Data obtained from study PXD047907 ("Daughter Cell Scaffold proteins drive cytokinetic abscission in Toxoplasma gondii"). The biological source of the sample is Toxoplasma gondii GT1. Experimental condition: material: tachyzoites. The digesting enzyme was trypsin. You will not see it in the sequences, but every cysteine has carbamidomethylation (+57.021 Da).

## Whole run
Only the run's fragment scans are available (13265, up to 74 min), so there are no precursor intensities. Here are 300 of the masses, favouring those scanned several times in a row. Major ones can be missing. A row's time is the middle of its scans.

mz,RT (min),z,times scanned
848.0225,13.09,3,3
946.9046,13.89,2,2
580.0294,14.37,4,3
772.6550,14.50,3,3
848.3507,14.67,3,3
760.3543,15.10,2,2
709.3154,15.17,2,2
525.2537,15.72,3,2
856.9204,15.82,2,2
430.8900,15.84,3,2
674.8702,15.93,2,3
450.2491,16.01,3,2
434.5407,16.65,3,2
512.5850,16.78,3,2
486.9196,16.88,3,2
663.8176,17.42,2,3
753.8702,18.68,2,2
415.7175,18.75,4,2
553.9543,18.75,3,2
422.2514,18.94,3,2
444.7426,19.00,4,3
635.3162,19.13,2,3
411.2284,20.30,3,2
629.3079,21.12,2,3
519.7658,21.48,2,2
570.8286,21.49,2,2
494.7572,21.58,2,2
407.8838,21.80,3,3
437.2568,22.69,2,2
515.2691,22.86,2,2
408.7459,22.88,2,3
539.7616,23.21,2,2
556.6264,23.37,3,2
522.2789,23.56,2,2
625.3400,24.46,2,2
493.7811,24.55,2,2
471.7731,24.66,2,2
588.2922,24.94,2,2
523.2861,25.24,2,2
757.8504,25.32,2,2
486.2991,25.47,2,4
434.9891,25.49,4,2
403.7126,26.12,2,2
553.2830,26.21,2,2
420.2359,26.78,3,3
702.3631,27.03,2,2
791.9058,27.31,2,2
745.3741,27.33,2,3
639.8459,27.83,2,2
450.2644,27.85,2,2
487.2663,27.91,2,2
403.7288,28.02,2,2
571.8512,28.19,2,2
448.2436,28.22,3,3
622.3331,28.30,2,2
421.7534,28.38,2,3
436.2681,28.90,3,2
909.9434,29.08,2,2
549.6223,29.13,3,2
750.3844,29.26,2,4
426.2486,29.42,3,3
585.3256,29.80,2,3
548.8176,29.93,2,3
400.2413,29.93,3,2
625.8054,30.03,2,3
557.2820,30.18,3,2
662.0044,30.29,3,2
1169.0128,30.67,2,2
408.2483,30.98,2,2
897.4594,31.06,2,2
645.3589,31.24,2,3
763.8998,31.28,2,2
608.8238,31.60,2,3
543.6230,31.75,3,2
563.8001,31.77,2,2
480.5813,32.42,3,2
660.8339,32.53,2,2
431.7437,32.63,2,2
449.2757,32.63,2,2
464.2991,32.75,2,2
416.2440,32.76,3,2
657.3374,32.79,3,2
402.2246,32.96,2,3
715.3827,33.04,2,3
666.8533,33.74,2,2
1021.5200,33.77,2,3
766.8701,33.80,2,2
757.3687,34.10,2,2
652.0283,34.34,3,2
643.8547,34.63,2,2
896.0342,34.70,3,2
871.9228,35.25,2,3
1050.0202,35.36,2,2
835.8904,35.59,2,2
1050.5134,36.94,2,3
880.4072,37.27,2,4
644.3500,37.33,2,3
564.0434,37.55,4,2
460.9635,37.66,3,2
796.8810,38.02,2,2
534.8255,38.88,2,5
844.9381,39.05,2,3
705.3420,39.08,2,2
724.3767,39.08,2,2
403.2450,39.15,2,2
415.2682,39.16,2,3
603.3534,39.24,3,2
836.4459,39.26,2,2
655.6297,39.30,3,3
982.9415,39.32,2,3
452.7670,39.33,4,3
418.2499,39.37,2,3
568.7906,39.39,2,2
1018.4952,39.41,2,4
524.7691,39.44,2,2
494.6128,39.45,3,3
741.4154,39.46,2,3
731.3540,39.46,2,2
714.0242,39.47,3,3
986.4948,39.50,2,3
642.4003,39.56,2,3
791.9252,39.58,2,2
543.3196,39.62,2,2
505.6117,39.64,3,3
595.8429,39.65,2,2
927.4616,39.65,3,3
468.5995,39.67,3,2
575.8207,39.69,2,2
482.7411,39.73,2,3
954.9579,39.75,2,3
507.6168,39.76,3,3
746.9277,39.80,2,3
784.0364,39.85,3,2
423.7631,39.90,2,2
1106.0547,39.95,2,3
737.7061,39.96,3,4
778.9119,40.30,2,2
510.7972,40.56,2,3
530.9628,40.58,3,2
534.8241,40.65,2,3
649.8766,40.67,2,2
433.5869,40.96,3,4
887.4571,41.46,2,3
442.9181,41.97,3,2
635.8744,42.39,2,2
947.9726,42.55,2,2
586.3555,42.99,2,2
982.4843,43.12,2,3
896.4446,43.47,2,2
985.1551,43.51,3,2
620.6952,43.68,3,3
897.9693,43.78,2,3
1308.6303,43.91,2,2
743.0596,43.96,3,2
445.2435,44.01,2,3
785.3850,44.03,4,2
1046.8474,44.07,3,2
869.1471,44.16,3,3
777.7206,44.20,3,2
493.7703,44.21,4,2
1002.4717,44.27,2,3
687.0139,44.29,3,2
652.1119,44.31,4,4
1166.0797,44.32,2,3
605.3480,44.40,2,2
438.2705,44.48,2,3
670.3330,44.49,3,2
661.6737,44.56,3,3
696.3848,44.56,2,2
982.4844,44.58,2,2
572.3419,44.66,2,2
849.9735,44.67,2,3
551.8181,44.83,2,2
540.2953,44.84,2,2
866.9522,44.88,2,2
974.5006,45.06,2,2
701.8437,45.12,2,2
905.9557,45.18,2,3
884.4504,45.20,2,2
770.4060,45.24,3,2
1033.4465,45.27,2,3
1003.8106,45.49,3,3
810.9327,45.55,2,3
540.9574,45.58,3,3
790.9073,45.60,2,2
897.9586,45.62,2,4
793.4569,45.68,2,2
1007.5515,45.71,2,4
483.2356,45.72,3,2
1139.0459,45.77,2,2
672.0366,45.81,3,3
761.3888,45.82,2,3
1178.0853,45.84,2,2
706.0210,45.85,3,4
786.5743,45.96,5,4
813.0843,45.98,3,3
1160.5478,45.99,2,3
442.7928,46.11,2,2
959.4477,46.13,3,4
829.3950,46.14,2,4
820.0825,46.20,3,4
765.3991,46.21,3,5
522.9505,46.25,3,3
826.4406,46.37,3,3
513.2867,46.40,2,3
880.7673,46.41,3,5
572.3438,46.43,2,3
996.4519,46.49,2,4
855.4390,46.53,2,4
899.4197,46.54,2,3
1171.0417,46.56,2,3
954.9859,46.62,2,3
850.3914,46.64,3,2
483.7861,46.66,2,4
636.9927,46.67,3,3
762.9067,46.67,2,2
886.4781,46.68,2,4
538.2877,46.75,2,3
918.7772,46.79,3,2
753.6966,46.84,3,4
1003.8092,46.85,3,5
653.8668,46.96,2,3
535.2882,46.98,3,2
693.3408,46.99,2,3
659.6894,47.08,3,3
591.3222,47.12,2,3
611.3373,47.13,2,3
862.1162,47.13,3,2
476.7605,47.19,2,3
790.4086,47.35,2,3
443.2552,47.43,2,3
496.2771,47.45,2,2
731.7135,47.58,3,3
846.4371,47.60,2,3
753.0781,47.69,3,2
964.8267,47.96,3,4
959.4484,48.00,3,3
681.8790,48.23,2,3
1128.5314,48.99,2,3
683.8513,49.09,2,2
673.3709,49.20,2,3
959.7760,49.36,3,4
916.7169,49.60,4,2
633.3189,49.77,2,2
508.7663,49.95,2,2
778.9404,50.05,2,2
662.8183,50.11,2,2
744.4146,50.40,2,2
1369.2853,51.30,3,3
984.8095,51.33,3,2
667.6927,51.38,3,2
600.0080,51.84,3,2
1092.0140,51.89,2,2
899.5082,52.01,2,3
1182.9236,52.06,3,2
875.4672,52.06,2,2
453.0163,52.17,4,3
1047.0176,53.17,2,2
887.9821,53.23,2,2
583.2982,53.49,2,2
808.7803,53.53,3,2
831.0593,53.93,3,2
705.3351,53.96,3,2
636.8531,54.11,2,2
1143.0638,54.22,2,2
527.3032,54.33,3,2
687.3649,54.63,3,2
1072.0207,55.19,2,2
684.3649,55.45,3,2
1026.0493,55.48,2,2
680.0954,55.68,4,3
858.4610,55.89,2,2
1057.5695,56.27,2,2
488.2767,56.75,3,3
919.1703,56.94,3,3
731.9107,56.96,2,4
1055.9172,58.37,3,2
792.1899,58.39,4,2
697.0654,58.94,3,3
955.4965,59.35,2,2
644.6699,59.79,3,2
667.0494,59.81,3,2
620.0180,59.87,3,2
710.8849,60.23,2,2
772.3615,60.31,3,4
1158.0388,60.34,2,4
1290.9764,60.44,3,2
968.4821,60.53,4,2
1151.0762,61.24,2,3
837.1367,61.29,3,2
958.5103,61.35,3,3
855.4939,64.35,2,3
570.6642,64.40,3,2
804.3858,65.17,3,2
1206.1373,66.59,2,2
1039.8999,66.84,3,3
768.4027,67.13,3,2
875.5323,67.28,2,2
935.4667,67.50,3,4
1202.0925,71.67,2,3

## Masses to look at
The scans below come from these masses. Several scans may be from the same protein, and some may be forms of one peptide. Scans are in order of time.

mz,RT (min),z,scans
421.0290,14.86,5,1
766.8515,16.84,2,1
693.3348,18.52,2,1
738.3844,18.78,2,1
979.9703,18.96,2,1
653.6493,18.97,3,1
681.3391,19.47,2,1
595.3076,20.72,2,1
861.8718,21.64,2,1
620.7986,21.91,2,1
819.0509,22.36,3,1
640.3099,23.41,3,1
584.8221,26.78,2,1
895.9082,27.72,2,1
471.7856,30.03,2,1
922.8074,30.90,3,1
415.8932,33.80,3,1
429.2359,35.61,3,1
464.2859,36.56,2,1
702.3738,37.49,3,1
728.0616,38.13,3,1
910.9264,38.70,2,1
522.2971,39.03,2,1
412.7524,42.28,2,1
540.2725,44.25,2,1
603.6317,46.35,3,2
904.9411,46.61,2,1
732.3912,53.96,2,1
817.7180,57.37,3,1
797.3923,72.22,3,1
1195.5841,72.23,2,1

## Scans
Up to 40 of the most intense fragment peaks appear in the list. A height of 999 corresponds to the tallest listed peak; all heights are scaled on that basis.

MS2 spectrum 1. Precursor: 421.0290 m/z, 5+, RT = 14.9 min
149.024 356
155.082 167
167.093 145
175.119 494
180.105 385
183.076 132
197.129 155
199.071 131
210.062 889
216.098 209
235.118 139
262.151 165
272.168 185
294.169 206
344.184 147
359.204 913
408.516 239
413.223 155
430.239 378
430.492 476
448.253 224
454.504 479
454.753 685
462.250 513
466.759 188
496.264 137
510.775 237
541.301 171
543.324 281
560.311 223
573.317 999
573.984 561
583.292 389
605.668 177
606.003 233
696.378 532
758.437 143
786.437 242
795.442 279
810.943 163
ID: NTAPPQARPHVHVLSHPSR - 99%
Protein: Actin like protein ALP1 (TGGT1_219280, A0A125YSC0)
Fragment matches:
  175.12 y1
  180.11 y3^2+
  199.07 b2-NH3
  216.10 b2
  262.15 y2
  359.20 y3
  466.76 y8^2+
  496.26 y4
  573.32 y15^3+
  583.29 y5
  605.67 y16^3+
  606.00 y16^3+ 13C
  696.38 y6
  795.44 y7
  810.94 y14^2+

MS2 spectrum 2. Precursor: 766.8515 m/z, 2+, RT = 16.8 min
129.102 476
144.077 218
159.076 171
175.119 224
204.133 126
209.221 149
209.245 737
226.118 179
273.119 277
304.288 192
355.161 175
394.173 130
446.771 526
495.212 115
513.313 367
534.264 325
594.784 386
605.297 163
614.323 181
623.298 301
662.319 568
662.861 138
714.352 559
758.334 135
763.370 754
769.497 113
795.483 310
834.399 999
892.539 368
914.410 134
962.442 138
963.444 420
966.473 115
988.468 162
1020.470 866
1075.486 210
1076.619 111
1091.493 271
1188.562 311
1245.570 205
ID: ASEGPAGEATGAGGASSR - 99%
Protein: Uncharacterized protein (TGGT1_228230, S7WD39)
Fragment matches:
  159.08 b2
  175.12 y1
  226.12 int. GPA
  273.12 int. GGAS
  355.16 int. EGPA
  495.21 b6-H2O
  534.26 y6
  594.78 y14^2+
  605.30 y7
  623.30 y15^2+
  662.32 y8
  758.33 p-NH3^2+
  763.37 y9
  834.40 y10
  963.44 y11
  1020.47 y12
  1091.49 y13
  1188.56 y14
  1245.57 y15

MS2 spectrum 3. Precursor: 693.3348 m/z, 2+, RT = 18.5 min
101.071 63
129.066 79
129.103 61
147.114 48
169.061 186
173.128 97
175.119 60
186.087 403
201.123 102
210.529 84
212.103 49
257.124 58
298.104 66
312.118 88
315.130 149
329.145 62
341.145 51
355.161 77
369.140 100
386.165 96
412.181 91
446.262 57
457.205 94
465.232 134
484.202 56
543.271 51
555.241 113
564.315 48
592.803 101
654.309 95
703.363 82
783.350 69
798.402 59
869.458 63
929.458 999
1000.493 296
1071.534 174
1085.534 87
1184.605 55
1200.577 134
ID: GQEAAPEQEAVEK - 99%
Protein: MIF4G domain-containing protein (TGGT1_269180, S7WKZ1)
Fragment matches:
  101.07 Q immonium
  129.10 y1-H2O
  147.11 y1
  169.06 b2-NH3
  186.09 b2
  298.10 b3-NH3
  315.13 b3
  329.15 int. QEA
  355.16 int. PEQ
  369.14 b4-NH3
  386.17 b4
  446.26 y4
  457.21 b5
  465.23 y8^2+
  484.20 int. PEQE
  555.24 int. PEQEA
  654.31 int. PEQEAV
  703.36 y6
  929.46 y8
  1000.49 y9
  1071.53 y10
  1200.58 y11

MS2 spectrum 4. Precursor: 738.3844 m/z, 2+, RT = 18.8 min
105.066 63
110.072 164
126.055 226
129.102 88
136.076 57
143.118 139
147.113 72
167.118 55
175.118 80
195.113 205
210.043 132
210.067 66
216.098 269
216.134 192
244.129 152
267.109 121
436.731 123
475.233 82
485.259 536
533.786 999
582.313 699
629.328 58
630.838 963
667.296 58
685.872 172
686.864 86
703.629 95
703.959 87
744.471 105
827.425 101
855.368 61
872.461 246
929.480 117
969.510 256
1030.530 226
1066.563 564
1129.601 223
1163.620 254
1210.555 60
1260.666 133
ID: SQPPPPPAAAQGTTR - 90%
Protein: MIF4G domain-containing protein (TGGT1_269180, S7WKZ1)
Fragment matches:
  167.12 int. PP-CO
  175.12 y1
  195.11 int. PP
  216.10 b2
  436.73 y9^2+
  485.26 y10^2+
  533.79 y11^2+
  582.31 y12^2+
  630.84 y13^2+
  872.46 y9
  969.51 y10
  1066.56 y11
  1163.62 y12
  1260.67 y13

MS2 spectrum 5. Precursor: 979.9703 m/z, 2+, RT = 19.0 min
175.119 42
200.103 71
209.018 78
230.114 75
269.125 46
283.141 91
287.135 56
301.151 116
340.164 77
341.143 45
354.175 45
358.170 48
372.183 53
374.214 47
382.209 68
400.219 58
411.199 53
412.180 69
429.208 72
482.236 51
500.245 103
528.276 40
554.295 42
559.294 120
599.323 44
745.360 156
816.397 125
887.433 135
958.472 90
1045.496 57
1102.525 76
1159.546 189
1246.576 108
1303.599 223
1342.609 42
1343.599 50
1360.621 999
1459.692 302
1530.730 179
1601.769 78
ID: AQSAAAVGGSGGSAAAGEGQGAAR - 99%
Protein: MIF4G domain-containing protein (TGGT1_269180, S7WKZ1)
Fragment matches:
  175.12 y1
  200.10 b2
  230.11 int. SAA
  269.13 b3-H2O
  287.14 b3
  301.15 int. SAAA
  340.16 b4-H2O
  341.14 b4-NH3
  358.17 b4
  374.21 y4
  411.20 b5-H2O
  412.18 b5-NH3
  429.21 b5
  482.24 b6-H2O
  500.25 b6
  559.29 y6
  745.36 y8
  816.40 y9
  887.43 y10
  958.47 y11
  1045.50 y12
  1102.53 y13
  1159.55 y14
  1246.58 y15
  1303.60 y16
  1342.61 y17-H2O
  1343.60 y17-NH3
  1360.62 y17
  1459.69 y18
  1530.73 y19
  1601.77 y20

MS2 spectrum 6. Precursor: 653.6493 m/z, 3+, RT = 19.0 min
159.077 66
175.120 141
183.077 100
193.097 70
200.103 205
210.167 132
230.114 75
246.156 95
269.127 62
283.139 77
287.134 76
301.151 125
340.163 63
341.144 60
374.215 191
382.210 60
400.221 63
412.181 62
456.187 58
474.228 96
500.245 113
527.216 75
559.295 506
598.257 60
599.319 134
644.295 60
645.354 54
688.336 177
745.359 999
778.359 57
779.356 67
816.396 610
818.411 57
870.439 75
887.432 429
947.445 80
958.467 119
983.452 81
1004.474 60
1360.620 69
Same neutral mass as scan 5, at another charge and at about the same time. The peaks in common include that scan's y1, y4, y6, y8, y9, y10, y11 and y17.
ID: AQSAAAVGGSGGSAAAGEGQGAAR - 99%
Protein: MIF4G domain-containing protein (TGGT1_269180, S7WKZ1)
Fragment matches:
  159.08 int. SA
  175.12 y1
  183.08 b2-NH3
  200.10 b2
  230.11 int. SAA
  246.16 y2
  269.13 b3-H2O
  287.13 b3
  301.15 int. SAAA
  340.16 b4-H2O
  341.14 b4-NH3
  374.22 y4
  412.18 b5-NH3
  500.25 b6
  559.30 y6
  599.32 b7
  688.34 y7
  745.36 y8
  816.40 y9
  887.43 y10
  958.47 y11
  983.45 b13-H2O
  1360.62 y17

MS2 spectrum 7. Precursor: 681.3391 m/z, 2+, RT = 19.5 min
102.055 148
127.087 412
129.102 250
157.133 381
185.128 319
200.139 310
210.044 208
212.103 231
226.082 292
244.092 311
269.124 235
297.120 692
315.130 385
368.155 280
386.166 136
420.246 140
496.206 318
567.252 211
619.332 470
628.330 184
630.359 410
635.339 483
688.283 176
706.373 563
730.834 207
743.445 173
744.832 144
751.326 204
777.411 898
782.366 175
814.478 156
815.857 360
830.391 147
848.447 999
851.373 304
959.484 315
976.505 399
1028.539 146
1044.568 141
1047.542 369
ID: ENAAQAAAGSATATK - 99%
Protein: MIF4G domain-containing protein (TGGT1_269180, S7WKZ1)
Fragment matches:
  102.06 a1
  129.10 y1-H2O
  226.08 b2-H2O
  244.09 b2
  297.12 b3-H2O
  315.13 b3
  368.16 b4-H2O
  386.17 b4
  420.25 y4
  567.25 b6-H2O
  635.34 y7
  706.37 y8
  777.41 y9
  848.45 y10
  959.48 y11-NH3
  976.51 y11
  1047.54 y12

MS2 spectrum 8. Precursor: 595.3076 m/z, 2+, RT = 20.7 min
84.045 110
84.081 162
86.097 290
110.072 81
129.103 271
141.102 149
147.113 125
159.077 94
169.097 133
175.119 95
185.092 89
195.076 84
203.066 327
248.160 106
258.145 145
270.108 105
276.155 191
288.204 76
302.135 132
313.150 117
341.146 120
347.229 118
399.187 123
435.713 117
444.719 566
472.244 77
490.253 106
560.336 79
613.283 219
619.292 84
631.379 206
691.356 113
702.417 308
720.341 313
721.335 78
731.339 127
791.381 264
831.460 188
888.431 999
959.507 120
ID: ETGAEAANVVTK - 99%
Protein: MIF4G domain-containing protein (TGGT1_269180, S7WKZ1)
Fragment matches:
  84.05 E-H2O immonium
  84.08 K-NH3 immonium
  129.10 y1-H2O
  147.11 y1
  248.16 y2
  270.11 b3-H2O
  341.15 b4-H2O
  347.23 y3
  560.34 y5
  631.38 y6
  702.42 y7
  831.46 y8
  959.51 y10
Probable second peptide in the scan: SDVPATEVDEK, 2+, precursor 595.28. Ions: b2 203.07, y2 276.16, b3 302.14, b4 399.19, y4 490.25, y5 619.29, y6 720.34, y7 791.38, y8 888.43

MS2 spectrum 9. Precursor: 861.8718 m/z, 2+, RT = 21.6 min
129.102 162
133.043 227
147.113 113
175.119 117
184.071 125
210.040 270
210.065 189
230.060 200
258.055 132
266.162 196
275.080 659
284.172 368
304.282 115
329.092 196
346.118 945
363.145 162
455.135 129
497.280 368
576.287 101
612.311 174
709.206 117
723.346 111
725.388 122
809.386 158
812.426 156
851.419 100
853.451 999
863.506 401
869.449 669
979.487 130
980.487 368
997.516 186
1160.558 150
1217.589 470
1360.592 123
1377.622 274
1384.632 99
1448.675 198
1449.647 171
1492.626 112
ID: CNACGYQGSLDNVHK - 99%
Protein: Putative eukaryotic initiation factor-5 (TGGT1_244650, S7VTS5)
Fragment matches:
  129.10 y1-H2O
  133.04 a1
  147.11 y1
  258.06 b2-NH3
  266.16 y2-H2O
  275.08 b2
  284.17 y2
  329.09 b3-NH3
  346.12 b3
  497.28 y4
  612.31 y5
  709.21 b6-NH3
  725.39 y6
  812.43 y7
  869.45 y8
  979.49 y9-H2O
  980.49 y9-NH3
  997.52 y9
  1160.56 y10
  1217.59 y11
  1360.59 y12-NH3
  1377.62 y12
  1448.68 y13

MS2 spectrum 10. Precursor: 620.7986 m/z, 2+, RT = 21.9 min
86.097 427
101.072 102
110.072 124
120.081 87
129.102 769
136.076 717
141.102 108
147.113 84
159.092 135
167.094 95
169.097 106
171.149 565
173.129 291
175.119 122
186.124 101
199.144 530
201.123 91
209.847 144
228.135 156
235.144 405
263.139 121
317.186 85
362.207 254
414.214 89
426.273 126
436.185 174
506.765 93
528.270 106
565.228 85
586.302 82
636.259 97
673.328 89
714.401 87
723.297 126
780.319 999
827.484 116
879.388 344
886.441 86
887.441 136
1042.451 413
ID: VVYVGSAECEK - 99%
Protein: Anti-silencing protein, ASF1 family protein (TGGT1_209140, S7VXV9)
Fragment matches:
  129.10 y1-H2O
  136.08 Y immonium
  147.11 y1
  171.15 a2
  199.14 b2
  235.14 int. VY-CO
  263.14 int. VY
  362.21 b3
  436.19 y3
  565.23 y4
  723.30 y6
  780.32 y7
  879.39 y8
  1042.45 y9

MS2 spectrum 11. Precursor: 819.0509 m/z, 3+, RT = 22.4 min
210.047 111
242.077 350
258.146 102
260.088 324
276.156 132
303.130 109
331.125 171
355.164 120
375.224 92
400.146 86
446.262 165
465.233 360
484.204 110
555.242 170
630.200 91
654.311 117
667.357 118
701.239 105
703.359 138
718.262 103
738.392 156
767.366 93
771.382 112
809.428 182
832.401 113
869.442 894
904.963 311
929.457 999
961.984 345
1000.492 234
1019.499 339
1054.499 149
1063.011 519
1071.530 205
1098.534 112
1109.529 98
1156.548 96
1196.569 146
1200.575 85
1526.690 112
Compared with scan 3, this peptide measures about 1069.48 Da heavier. Recurring here: that scan's y4, y6, y8, y8^2+, y9, y10 and y11. Moved by the same mass: that scan's b5 to 1526.69 (b16 here).
ID: GSDASDNAPVRGQEAAPEQEAVEK - 99%
Protein: MIF4G domain-containing protein (TGGT1_269180, S7WKZ1)
Fragment matches:
  242.08 b3-H2O
  258.15 y2-H2O
  260.09 b3
  276.16 y2
  303.13 a4
  331.13 b4
  355.16 int. PEQ
  375.22 y3
  400.15 b5-H2O
  446.26 y4
  465.23 y8^2+
  484.20 int. PEQE
  555.24 int. PEQEA
  630.20 b7-NH3
  654.31 int. PEQEAV
  667.36 int. PVRGQE
  701.24 b8-NH3
  703.36 y6
  718.26 b8
  771.38 y14^2+
  832.40 y7
  869.44 y16^2+
  904.96 y17^2+
  929.46 y8
  961.98 y18^2+
  1000.49 y9
  1019.50 y19^2+
  1054.50 y10-NH3
  1063.01 y20^2+
  1071.53 y10
  1098.53 y21^2+
  1200.58 y11
  1526.69 b16

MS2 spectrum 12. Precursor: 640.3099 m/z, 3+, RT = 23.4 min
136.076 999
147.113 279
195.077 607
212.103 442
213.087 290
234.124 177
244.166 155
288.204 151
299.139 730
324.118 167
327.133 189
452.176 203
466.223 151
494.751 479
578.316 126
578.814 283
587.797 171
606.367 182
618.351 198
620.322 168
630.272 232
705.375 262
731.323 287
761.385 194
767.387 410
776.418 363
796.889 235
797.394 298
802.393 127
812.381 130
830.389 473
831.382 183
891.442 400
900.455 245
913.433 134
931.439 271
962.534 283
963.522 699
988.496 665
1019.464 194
ID: KAEETDGVTPDASGTELAK - 90%
Fragment matches:
  147.11 y1
  466.22 b9^2+
  494.75 y10^2+
  618.35 y6
  705.38 y7
  731.32 b7
  776.42 y8
  802.39 a8
  812.38 b8-H2O
  830.39 b8
  891.44 y9
  913.43 b9-H2O
  931.44 b9
  988.50 y10

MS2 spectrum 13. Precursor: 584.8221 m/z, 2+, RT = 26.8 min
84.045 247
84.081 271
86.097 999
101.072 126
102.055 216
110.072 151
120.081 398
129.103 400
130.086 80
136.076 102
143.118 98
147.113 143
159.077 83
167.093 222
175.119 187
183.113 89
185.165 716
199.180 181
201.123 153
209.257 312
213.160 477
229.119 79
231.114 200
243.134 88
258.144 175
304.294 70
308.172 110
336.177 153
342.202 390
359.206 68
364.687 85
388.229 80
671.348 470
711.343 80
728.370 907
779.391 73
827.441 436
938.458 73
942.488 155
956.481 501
ID: VIEVGPGEVNR - 99%
Protein: Chaperonin GroS protein (TGGT1_273960, S7V3I2)
Fragment matches:
  84.05 E-H2O immonium
  86.10 L/I immonium
  102.06 E immonium
  175.12 y1
  185.17 a2
  201.12 int. EV-CO
  213.16 b2
  229.12 int. EV
  243.13 int. IE
  336.18 y6^2+
  342.20 b3
  364.69 y7^2+
  388.23 y3
  671.35 y6
  711.34 y7-NH3
  728.37 y7
  827.44 y8
  956.48 y9

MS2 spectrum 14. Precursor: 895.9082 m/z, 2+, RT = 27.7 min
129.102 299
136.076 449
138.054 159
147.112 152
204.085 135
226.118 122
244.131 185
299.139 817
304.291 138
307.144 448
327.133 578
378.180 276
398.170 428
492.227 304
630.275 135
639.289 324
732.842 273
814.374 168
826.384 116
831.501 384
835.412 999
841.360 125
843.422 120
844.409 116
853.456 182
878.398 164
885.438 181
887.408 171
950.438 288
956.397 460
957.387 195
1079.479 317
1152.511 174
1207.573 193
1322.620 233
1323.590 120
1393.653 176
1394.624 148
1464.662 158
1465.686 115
ID: YYAADKEDPVFNACK - 99%
Protein: Putative eukaryotic initiation factor-5 (TGGT1_244650, S7VTS5)
Fragment matches:
  129.10 y1-H2O
  136.08 Y immonium
  147.11 y1
  244.13 int. DK
  299.14 a2
  307.14 y2
  327.13 b2
  378.18 y3
  398.17 b3
  492.23 y4
  639.29 y5
  732.84 y13^2+
  814.37 y14^2+
  835.41 y7
  950.44 y8
  956.40 b8
  1079.48 y9
  1152.51 b10
  1207.57 y10
  1464.66 y13

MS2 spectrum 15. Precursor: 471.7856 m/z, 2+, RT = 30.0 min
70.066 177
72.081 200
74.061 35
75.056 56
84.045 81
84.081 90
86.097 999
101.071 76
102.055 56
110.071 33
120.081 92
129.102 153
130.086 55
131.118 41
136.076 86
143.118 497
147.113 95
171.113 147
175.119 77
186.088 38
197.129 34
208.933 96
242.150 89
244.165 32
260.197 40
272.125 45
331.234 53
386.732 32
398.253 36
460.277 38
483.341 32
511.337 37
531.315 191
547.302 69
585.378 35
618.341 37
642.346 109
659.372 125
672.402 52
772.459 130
ID: GILQAEALK - 99%
Protein: MIF4G domain-containing protein (TGGT1_269180, S7WKZ1)
Fragment matches:
  84.05 E-H2O immonium
  84.08 K-NH3 immonium
  86.10 L/I immonium
  101.07 Q immonium
  102.06 E immonium
  129.10 y1-H2O
  130.09 y1-NH3
  143.12 a2
  147.11 y1
  171.11 b2
  242.15 int. LQ
  260.20 y2
  272.13 int. AEA
  331.23 y3
  386.73 y7^2+
  460.28 y4
  531.32 y5
  642.35 y6-NH3
  659.37 y6
  772.46 y7

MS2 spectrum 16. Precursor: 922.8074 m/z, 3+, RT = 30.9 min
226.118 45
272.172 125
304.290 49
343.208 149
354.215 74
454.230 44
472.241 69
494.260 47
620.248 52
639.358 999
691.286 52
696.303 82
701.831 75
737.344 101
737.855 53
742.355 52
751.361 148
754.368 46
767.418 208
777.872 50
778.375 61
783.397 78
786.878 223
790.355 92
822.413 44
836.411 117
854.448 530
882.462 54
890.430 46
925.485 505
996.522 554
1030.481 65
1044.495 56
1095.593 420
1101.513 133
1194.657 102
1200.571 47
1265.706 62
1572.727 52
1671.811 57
ID: VAETAGPQKPAGCYAAVVAASQPAQAPR - 90%
Protein: MIF4G domain-containing protein (TGGT1_269180, S7WKZ1)
Fragment matches:
  226.12 int. PQ
  272.17 y2
  343.21 y3
  354.22 int. PQK
  454.23 b5-H2O
  472.24 b5
  620.25 int. PAGCYA
  639.36 y6
  737.34 b8-NH3
  742.36 b15-H2O^2+
  751.36 b15^2+
  754.37 b8
  767.42 y7
  777.87 b16-H2O^2+
  778.38 b16-H2O^2+ 13C
  786.88 b16^2+
  836.41 b17^2+
  854.45 y8
  882.46 b9
  925.49 y9
  996.52 y10
  1095.59 y11
  1194.66 y12
  1265.71 y13
  1671.81 b17

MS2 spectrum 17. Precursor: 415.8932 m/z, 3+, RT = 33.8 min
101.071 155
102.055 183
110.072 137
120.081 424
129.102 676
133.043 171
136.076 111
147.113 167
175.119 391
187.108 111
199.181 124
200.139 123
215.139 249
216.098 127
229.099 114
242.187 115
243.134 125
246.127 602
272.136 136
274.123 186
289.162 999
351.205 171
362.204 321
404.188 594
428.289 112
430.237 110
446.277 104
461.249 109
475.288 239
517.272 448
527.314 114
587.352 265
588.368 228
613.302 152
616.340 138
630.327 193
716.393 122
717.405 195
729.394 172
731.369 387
ID: CLLKDVLDNR - 99%
Protein: MIF4G domain-containing protein (TGGT1_269180, S7WKZ1)
Fragment matches:
  133.04 a1
  175.12 y1
  242.19 int. LK
  246.13 a2
  272.14 y2-NH3
  274.12 b2
  289.16 y2
  404.19 y3
  430.24 y7^2+
  517.27 y4
  613.30 b5-NH3
  616.34 y5
  630.33 b5
  729.39 b6
  731.37 y6

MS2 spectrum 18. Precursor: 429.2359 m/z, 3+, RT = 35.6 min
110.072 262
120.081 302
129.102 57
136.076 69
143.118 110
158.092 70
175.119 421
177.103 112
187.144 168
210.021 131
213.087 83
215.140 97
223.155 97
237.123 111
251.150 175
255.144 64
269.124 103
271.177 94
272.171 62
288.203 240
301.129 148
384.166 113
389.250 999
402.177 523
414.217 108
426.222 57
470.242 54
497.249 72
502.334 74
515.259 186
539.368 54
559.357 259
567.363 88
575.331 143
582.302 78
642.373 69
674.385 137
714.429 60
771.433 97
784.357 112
ID: TYHLPDGLTLR - 99%
Protein: Actin like protein ALP1 (TGGT1_219280, A0A125YSC0)
Fragment matches:
  110.07 H immonium
  136.08 Y immonium
  158.09 y1-NH3
  175.12 y1
  187.14 int. LT-CO
  213.09 int. PD
  215.14 int. LT
  223.16 int. HL-CO
  237.12 a2
  251.15 int. HL
  271.18 y2-NH3
  288.20 y2
  301.13 int. YH
  384.17 b3-H2O
  389.25 y3
  402.18 b3
  497.25 b4-H2O
  502.33 y4
  515.26 b4
  559.36 y5
  674.39 y6
  771.43 y7
  784.36 b7

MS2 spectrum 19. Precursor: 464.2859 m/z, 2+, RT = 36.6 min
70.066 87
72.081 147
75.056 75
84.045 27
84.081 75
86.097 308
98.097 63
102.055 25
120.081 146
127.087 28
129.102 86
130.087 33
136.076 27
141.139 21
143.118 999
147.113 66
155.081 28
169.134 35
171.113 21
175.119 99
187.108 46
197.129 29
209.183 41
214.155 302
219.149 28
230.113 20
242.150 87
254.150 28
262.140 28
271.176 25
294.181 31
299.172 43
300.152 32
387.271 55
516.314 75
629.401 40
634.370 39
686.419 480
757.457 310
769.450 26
ID: unidentified

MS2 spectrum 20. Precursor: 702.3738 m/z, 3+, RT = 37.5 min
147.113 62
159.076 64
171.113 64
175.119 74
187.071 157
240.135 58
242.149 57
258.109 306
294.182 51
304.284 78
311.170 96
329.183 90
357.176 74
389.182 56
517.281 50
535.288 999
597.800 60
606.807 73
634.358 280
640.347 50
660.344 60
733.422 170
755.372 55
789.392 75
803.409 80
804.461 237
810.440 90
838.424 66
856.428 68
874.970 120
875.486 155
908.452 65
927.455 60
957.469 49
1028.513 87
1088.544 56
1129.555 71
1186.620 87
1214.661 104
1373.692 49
ID: ADAVEFRPAATTAAVVPGSFK - 99%
Protein: MIF4G domain-containing protein (TGGT1_269180, S7WKZ1)
Fragment matches:
  147.11 y1
  159.08 a2
  171.11 int. AV
  187.07 b2
  240.14 int. PAA
  242.15 int. AAV
  258.11 b3
  294.18 y2
  329.18 a4
  357.18 b4
  389.18 int. PGSF
  517.28 y5-H2O
  535.29 y5
  606.81 b12-H2O^2+
  634.36 y6
  640.35 y19^3+
  733.42 y7
  789.39 b7
  804.46 y8
  810.44 y16^2+
  874.97 y17^2+
  875.49 y9
  957.47 b9
  1028.51 b10
  1129.56 b11

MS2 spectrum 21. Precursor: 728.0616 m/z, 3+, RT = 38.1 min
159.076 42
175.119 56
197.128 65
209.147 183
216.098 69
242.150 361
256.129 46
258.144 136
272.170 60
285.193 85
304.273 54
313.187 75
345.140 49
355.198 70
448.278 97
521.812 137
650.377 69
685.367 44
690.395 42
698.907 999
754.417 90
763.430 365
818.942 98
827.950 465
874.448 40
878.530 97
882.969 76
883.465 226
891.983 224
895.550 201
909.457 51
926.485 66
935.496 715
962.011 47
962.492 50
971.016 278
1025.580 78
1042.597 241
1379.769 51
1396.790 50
ID: AGLASQEEPSAVFPTIVGRPR - 99%
Protein: Actin like protein ALP1 (TGGT1_219280, A0A125YSC0)
Fragment matches:
  159.08 int. AS
  175.12 y1
  216.10 int. SQ
  242.15 b3
  256.13 int. PSA
  258.14 int. SAV
  272.17 y2
  285.19 a4
  313.19 b4
  345.14 int. SQE
  355.20 int. PSAV
  448.28 y8^2+
  521.81 y9^2+
  650.38 y12^2+
  690.40 y13-NH3^2+
  698.91 y13^2+
  754.42 y14-H2O^2+
  763.43 y14^2+
  818.94 y15-H2O^2+
  827.95 y15^2+
  878.53 y8-NH3
  882.97 y16-H2O^2+
  883.47 y16-NH3^2+
  891.98 y16^2+
  895.55 y8
  926.49 y17-H2O^2+
  935.50 y17^2+
  962.01 y18-H2O^2+
  962.49 y18-NH3^2+
  971.02 y18^2+
  1025.58 y9-NH3
  1379.77 y13-NH3

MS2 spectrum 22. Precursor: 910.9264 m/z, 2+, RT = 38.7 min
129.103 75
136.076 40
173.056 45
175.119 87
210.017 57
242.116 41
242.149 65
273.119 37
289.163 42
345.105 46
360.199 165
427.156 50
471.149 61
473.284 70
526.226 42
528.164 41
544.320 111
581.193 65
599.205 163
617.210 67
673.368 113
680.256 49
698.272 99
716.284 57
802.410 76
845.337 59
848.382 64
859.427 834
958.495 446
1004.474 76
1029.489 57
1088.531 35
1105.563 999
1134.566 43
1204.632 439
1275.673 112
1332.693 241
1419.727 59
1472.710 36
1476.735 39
ID: GDGDGSGAVFVGEEAIANR - 99%
Protein: Actin like protein ALP1 (TGGT1_219280, A0A125YSC0)
Fragment matches:
  173.06 b2
  175.12 y1
  273.12 int. GSGA
  289.16 y2
  345.11 b4
  360.20 y3
  471.15 b6-H2O
  473.28 y4
  528.16 b7-H2O
  544.32 y5
  599.21 b8-H2O
  673.37 y6
  698.27 b9-H2O
  716.28 b9
  802.41 y7
  845.34 b10-H2O
  859.43 y8
  958.50 y9
  1088.53 y10-NH3
  1105.56 y10
  1204.63 y11
  1275.67 y12
  1332.69 y13
  1419.73 y14
  1476.74 y15

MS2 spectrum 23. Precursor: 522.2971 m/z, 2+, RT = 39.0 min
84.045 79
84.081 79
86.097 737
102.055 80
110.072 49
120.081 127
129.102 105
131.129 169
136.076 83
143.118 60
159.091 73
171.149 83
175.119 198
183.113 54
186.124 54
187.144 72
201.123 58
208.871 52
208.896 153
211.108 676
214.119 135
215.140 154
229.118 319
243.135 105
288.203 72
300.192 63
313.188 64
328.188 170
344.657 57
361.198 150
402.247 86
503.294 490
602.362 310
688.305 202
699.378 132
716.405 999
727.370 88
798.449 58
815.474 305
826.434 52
ID: [Acetyl]-SVVNVTNIR - 99%
Protein: Anti-silencing protein, ASF1 family protein (TGGT1_209140, S7VXV9)
Fragment matches:
  86.10 L/I immonium
  102.06 a1
  175.12 y1
  186.12 int. VN-CO
  201.12 a2
  211.11 b2-H2O
  214.12 int. VN
  229.12 b2
  288.20 y2
  300.19 a3
  313.19 int. VVN
  328.19 b3
  402.25 y3
  503.29 y4
  602.36 y5
  699.38 y6-NH3
  716.41 y6
  798.45 y7-NH3
  815.47 y7

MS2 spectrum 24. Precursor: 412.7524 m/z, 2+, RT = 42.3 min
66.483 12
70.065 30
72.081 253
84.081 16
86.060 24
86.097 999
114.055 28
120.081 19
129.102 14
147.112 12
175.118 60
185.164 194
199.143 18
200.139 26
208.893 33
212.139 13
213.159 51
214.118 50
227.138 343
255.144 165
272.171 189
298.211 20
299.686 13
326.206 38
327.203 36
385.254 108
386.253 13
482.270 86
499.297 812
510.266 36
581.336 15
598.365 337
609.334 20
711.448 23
ID: [Acetyl]-ALVNIPR - 99%
Protein: Putative eukaryotic initiation factor-5 (TGGT1_244650, S7VTS5)
Fragment matches:
  70.07 P immonium
  72.08 V immonium
  86.06 a1
  86.10 L/I immonium
  114.06 b1
  175.12 y1
  185.16 int. LV-CO
  199.14 a2
  213.16 int. LV
  214.12 int. VN
  227.14 b2
  255.14 y2-NH3
  272.17 y2
  298.21 a3
  299.69 y5^2+
  326.21 b3
  327.20 int. LVN
  385.25 y3
  482.27 y4-NH3
  499.30 y4
  581.34 y5-NH3
  598.37 y5
  711.45 y6

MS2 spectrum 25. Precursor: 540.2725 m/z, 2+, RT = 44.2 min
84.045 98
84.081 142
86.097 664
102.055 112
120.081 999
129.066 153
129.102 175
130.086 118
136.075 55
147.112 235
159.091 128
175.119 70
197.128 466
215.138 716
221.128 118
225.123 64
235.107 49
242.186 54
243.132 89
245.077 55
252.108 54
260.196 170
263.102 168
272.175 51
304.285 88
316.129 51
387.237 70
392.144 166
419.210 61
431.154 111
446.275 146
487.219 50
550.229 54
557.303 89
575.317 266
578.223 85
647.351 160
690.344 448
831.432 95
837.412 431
ID: EIFDEWLK - 99%
Protein: MIF4G domain-containing protein (TGGT1_269180, S7WKZ1)
Fragment matches:
  84.05 E-H2O immonium
  84.08 K-NH3 immonium
  86.10 L/I immonium
  102.06 a1
  120.08 F immonium
  129.10 y1-H2O
  130.09 y1-NH3
  147.11 y1
  159.09 W immonium
  215.14 a2
  225.12 b2-H2O
  235.11 int. FD-CO
  242.19 y2-H2O
  243.13 b2
  245.08 int. DE
  260.20 y2
  263.10 int. FD
  316.13 int. EW
  392.14 int. FDE
  419.21 y6^2+
  431.15 int. DEW
  446.28 y3
  487.22 b4-H2O
  557.30 y4-H2O
  575.32 y4
  578.22 int. FDEW
  690.34 y5
  837.41 y6

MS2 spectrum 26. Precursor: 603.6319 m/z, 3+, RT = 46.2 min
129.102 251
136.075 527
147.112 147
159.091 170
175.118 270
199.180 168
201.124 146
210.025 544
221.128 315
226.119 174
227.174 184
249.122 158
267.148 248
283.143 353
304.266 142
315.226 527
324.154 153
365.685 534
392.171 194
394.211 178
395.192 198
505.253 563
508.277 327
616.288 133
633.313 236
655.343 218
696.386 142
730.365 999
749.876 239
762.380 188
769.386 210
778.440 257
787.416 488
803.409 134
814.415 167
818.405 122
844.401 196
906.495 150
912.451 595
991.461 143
ID: FYPPEALFNPQLCGR - 99%
Protein: Actin like protein ALP1 (TGGT1_219280, A0A125YSC0)
Fragment matches:
  136.08 Y immonium
  175.12 y1
  226.12 int. PQ
  283.14 a2
  324.15 int. PPE
  365.69 y6^2+
  392.17 y3
  395.19 int. PPEA
  508.28 int. PPEAL
  633.31 y5
  655.34 int. PPEALF
  730.37 y6
  749.88 y13^2+
  818.41 b7
  844.40 y7

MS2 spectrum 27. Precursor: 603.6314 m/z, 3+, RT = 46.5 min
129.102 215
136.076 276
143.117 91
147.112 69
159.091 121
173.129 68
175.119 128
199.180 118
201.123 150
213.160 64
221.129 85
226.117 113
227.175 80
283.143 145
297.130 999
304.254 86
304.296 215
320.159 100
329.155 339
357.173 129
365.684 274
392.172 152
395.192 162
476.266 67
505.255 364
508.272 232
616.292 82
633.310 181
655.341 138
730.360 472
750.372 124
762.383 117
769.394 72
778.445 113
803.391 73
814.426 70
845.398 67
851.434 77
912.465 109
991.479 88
The same precursor as scan 26 and at about the same time. Shared peaks include scan 26's y1, y3, y5, y6 and y6^2+.
ID: FYPPEALFNPQLCGR - 90%
Protein: Actin like protein ALP1 (TGGT1_219280, A0A125YSC0)
Fragment matches:
  136.08 Y immonium
  175.12 y1
  283.14 a2
  357.17 y6-NH3^2+
  365.68 y6^2+
  392.17 y3
  395.19 int. PPEA
  505.26 y4
  508.27 int. PPEAL
  616.29 y5-NH3
  633.31 y5
  655.34 int. PPEALF
  730.36 y6
  991.48 y8

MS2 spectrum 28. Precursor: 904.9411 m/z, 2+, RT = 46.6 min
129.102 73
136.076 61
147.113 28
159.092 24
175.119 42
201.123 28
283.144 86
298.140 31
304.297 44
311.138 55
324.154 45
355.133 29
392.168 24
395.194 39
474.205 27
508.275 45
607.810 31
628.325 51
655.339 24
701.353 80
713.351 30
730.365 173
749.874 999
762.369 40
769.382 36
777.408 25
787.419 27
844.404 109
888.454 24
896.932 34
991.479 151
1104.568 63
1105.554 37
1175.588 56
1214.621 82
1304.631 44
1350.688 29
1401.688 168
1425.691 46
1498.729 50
Same neutral mass as scan 27, at another charge and at about the same time. Shared peaks include scan 27's y1, y3, y6 and y8.
ID: FYPPEALFNPQLCGR - 99%
Protein: Actin like protein ALP1 (TGGT1_219280, A0A125YSC0)
Fragment matches:
  136.08 Y immonium
  175.12 y1
  283.14 a2
  298.14 int. PEA
  311.14 b2
  324.15 int. PPE
  392.17 y3
  395.19 int. PPEA
  508.28 int. PPEAL
  655.34 int. PPEALF
  701.35 y12^2+
  713.35 y6-NH3
  730.37 y6
  749.87 y13^2+
  844.40 y7
  991.48 y8
  1104.57 y9
  1175.59 y10
  1304.63 b11
  1401.69 y12
  1498.73 y13

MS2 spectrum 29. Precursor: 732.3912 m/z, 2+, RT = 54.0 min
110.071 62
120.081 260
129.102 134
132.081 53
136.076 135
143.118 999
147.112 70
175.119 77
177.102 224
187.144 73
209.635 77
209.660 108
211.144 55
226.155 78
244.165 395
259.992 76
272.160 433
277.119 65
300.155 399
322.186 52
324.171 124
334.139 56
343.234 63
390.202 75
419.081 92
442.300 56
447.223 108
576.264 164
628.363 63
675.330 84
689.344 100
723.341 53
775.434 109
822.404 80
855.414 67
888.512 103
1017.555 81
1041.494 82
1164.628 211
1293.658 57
ID: none found

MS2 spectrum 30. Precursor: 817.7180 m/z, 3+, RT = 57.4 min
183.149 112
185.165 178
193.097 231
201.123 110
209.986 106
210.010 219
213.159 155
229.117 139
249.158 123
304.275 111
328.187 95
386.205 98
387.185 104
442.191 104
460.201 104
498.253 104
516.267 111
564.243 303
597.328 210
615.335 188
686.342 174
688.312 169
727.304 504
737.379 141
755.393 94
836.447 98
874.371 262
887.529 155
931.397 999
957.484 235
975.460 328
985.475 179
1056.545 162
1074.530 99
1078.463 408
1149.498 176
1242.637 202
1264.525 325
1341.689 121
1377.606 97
ID: VLDTSVSASDVLDAFGFYCQEK - 99%
Protein: Putative eukaryotic initiation factor-5 (TGGT1_244650, S7VTS5)
Fragment matches:
  185.17 a2
  201.12 int. LD-CO
  213.16 b2
  229.12 int. LD
  328.19 b3
  386.21 y3-H2O
  387.19 y3-NH3
  498.25 b5-H2O
  516.27 b5
  564.24 y4
  597.33 b6-H2O
  615.34 b6
  727.30 y5
  755.39 b8-H2O
  874.37 y6
  931.40 y7
  975.46 b10
  1074.53 b11
  1078.46 y8
  1149.50 y9
  1264.53 y10
  1377.61 y11

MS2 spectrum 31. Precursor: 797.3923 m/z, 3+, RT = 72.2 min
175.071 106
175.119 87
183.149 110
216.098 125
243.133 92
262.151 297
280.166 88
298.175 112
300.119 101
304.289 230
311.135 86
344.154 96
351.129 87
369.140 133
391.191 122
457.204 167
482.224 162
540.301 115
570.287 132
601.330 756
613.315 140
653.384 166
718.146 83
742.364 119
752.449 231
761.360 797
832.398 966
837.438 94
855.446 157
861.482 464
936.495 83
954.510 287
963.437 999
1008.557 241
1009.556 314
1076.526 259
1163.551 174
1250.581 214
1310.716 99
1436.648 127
ID: DSPSLIELVWSSIMACPIESR - 99%
Protein: Actin like protein ALP1 (TGGT1_219280, A0A125YSC0)
Fragment matches:
  175.07 a2
  175.12 y1
  243.13 int. IE
  262.15 y2
  280.17 int. PSL-H2O
  298.18 int. PSL
  300.12 b3
  369.14 b4-H2O
  391.19 y3
  482.22 y8^2+
  540.30 int. PSLIE
  601.33 y5
  613.32 b6
  653.38 int. PSLIEL
  742.36 b7
  761.36 y6
  832.40 y7
  837.44 b8-H2O
  855.45 b8
  936.50 b9-H2O
  954.51 b9
  963.44 y8
  1076.53 y9
  1163.55 y10
  1250.58 y11
  1436.65 y12

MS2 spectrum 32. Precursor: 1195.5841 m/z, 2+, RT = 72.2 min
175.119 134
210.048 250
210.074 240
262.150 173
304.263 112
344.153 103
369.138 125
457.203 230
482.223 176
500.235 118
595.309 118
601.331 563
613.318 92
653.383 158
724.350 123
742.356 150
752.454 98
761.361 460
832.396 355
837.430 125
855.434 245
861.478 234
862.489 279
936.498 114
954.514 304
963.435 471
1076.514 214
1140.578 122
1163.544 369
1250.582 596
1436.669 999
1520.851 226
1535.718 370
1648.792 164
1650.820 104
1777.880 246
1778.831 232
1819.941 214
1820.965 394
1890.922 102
Same neutral mass as scan 31, at another charge and at about the same time. Shared peaks include scan 31's y5, y6, y7, y8, y9, y10, y11 and y12.
ID: DSPSLIELVWSSIMACPIESR - 99%
Protein: Actin like protein ALP1 (TGGT1_219280, A0A125YSC0)
Fragment matches:
  175.12 y1
  262.15 y2
  369.14 b4-H2O
  482.22 b5-H2O
  500.24 b5
  595.31 b6-H2O
  601.33 y5
  613.32 b6
  653.38 int. PSLIEL
  724.35 b7-H2O
  742.36 b7
  761.36 y6
  832.40 y7
  837.43 b8-H2O
  855.43 b8
  936.50 b9-H2O
  954.51 b9
  963.44 y8
  1076.51 y9
  1140.58 b10
  1163.54 y10
  1250.58 y11
  1436.67 y12
  1535.72 y13
  1648.79 y14
  1777.88 y15
  1890.92 y16

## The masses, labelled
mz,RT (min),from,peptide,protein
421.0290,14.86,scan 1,NTAPPQARPHVHVLSHPSR,Actin like protein ALP1 (A0A125YSC0)
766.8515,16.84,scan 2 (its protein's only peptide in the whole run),ASEGPAGEATGAGGASSR,Uncharacterized protein (S7WD39) (rests on one peptide)
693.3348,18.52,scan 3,GQEAAPEQEAVEK,MIF4G domain-containing protein (S7WKZ1)
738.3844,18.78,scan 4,SQPPPPPAAAQGTTR,MIF4G domain-containing protein (S7WKZ1)
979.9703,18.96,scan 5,AQSAAAVGGSGGSAAAGEGQGAAR,MIF4G domain-containing protein (S7WKZ1)
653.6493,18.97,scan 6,AQSAAAVGGSGGSAAAGEGQGAAR,MIF4G domain-containing protein (S7WKZ1)
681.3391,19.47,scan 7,ENAAQAAAGSATATK,MIF4G domain-containing protein (S7WKZ1)
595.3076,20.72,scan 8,ETGAEAANVVTK,MIF4G domain-containing protein (S7WKZ1)
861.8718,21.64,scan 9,CNACGYQGSLDNVHK,Putative eukaryotic initiation factor-5 (S7VTS5)
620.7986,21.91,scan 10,VVYVGSAECEK,"Anti-silencing protein, ASF1 family protein (S7VXV9)"
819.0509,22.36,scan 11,GSDASDNAPVRGQEAAPEQEAVEK,MIF4G domain-containing protein (S7WKZ1)
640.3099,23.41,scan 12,KAEETDGVTPDASGTELAK,-
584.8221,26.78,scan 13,VIEVGPGEVNR,Chaperonin GroS protein (S7V3I2)
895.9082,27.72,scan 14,YYAADKEDPVFNACK,Putative eukaryotic initiation factor-5 (S7VTS5)
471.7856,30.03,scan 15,GILQAEALK,MIF4G domain-containing protein (S7WKZ1)
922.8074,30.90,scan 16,VAETAGPQKPAGCYAAVVAASQPAQAPR,MIF4G domain-containing protein (S7WKZ1)
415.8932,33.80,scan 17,CLLKDVLDNR,MIF4G domain-containing protein (S7WKZ1)
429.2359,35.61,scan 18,TYHLPDGLTLR,Actin like protein ALP1 (A0A125YSC0)
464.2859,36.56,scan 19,unlabelled,-
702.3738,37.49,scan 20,ADAVEFRPAATTAAVVPGSFK,MIF4G domain-containing protein (S7WKZ1)
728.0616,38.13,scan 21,AGLASQEEPSAVFPTIVGRPR,Actin like protein ALP1 (A0A125YSC0)
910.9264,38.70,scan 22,GDGDGSGAVFVGEEAIANR,Actin like protein ALP1 (A0A125YSC0)
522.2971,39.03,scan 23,[Acetyl]-SVVNVTNIR,"Anti-silencing protein, ASF1 family protein (S7VXV9)"
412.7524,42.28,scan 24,[Acetyl]-ALVNIPR,Putative eukaryotic initiation factor-5 (S7VTS5)
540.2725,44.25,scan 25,EIFDEWLK,MIF4G domain-containing protein (S7WKZ1)
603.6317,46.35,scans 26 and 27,FYPPEALFNPQLCGR,Actin like protein ALP1 (A0A125YSC0)
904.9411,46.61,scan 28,FYPPEALFNPQLCGR,Actin like protein ALP1 (A0A125YSC0)
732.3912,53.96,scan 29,unlabelled,-
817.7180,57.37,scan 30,VLDTSVSASDVLDAFGFYCQEK,Putative eukaryotic initiation factor-5 (S7VTS5)
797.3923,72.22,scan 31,DSPSLIELVWSSIMACPIESR,Actin like protein ALP1 (A0A125YSC0)
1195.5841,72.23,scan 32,DSPSLIELVWSSIMACPIESR,Actin like protein ALP1 (A0A125YSC0)

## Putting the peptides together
- Scans 1, 18, 21, 22, 26, 27, 28, 31 and 32: 6 peptides of Actin like protein ALP1 (TGGT1_219280, A0A125YSC0). These scans cover residues 39-59, 70-88, 260-270, 284-319 and 348-366 of its 414 residues.
- Scans 3, 4, 5, 6, 7, 8, 11, 15, 16, 17, 20 and 25: 11 peptides of MIF4G domain-containing protein (TGGT1_269180, S7WKZ1). These scans cover residues 254-274, 667-681, 858-872, 921-944, 1326-1353, 1403-1426, 1620-1631, 2308-2317, 2553-2560 and 2591-2599 of its 2668 residues.
- Scans 9, 14, 24 and 30: 4 peptides of Putative eukaryotic initiation factor-5 (TGGT1_244650, S7VTS5). These scans cover residues 2-8, 121-135, 329-350 and 379-393 of its 414 residues.
- Scans 10 and 23: 2 peptides of Anti-silencing protein, ASF1 family protein (TGGT1_209140, S7VXV9). These scans cover residues 2-10 and 42-52 of its 269 residues.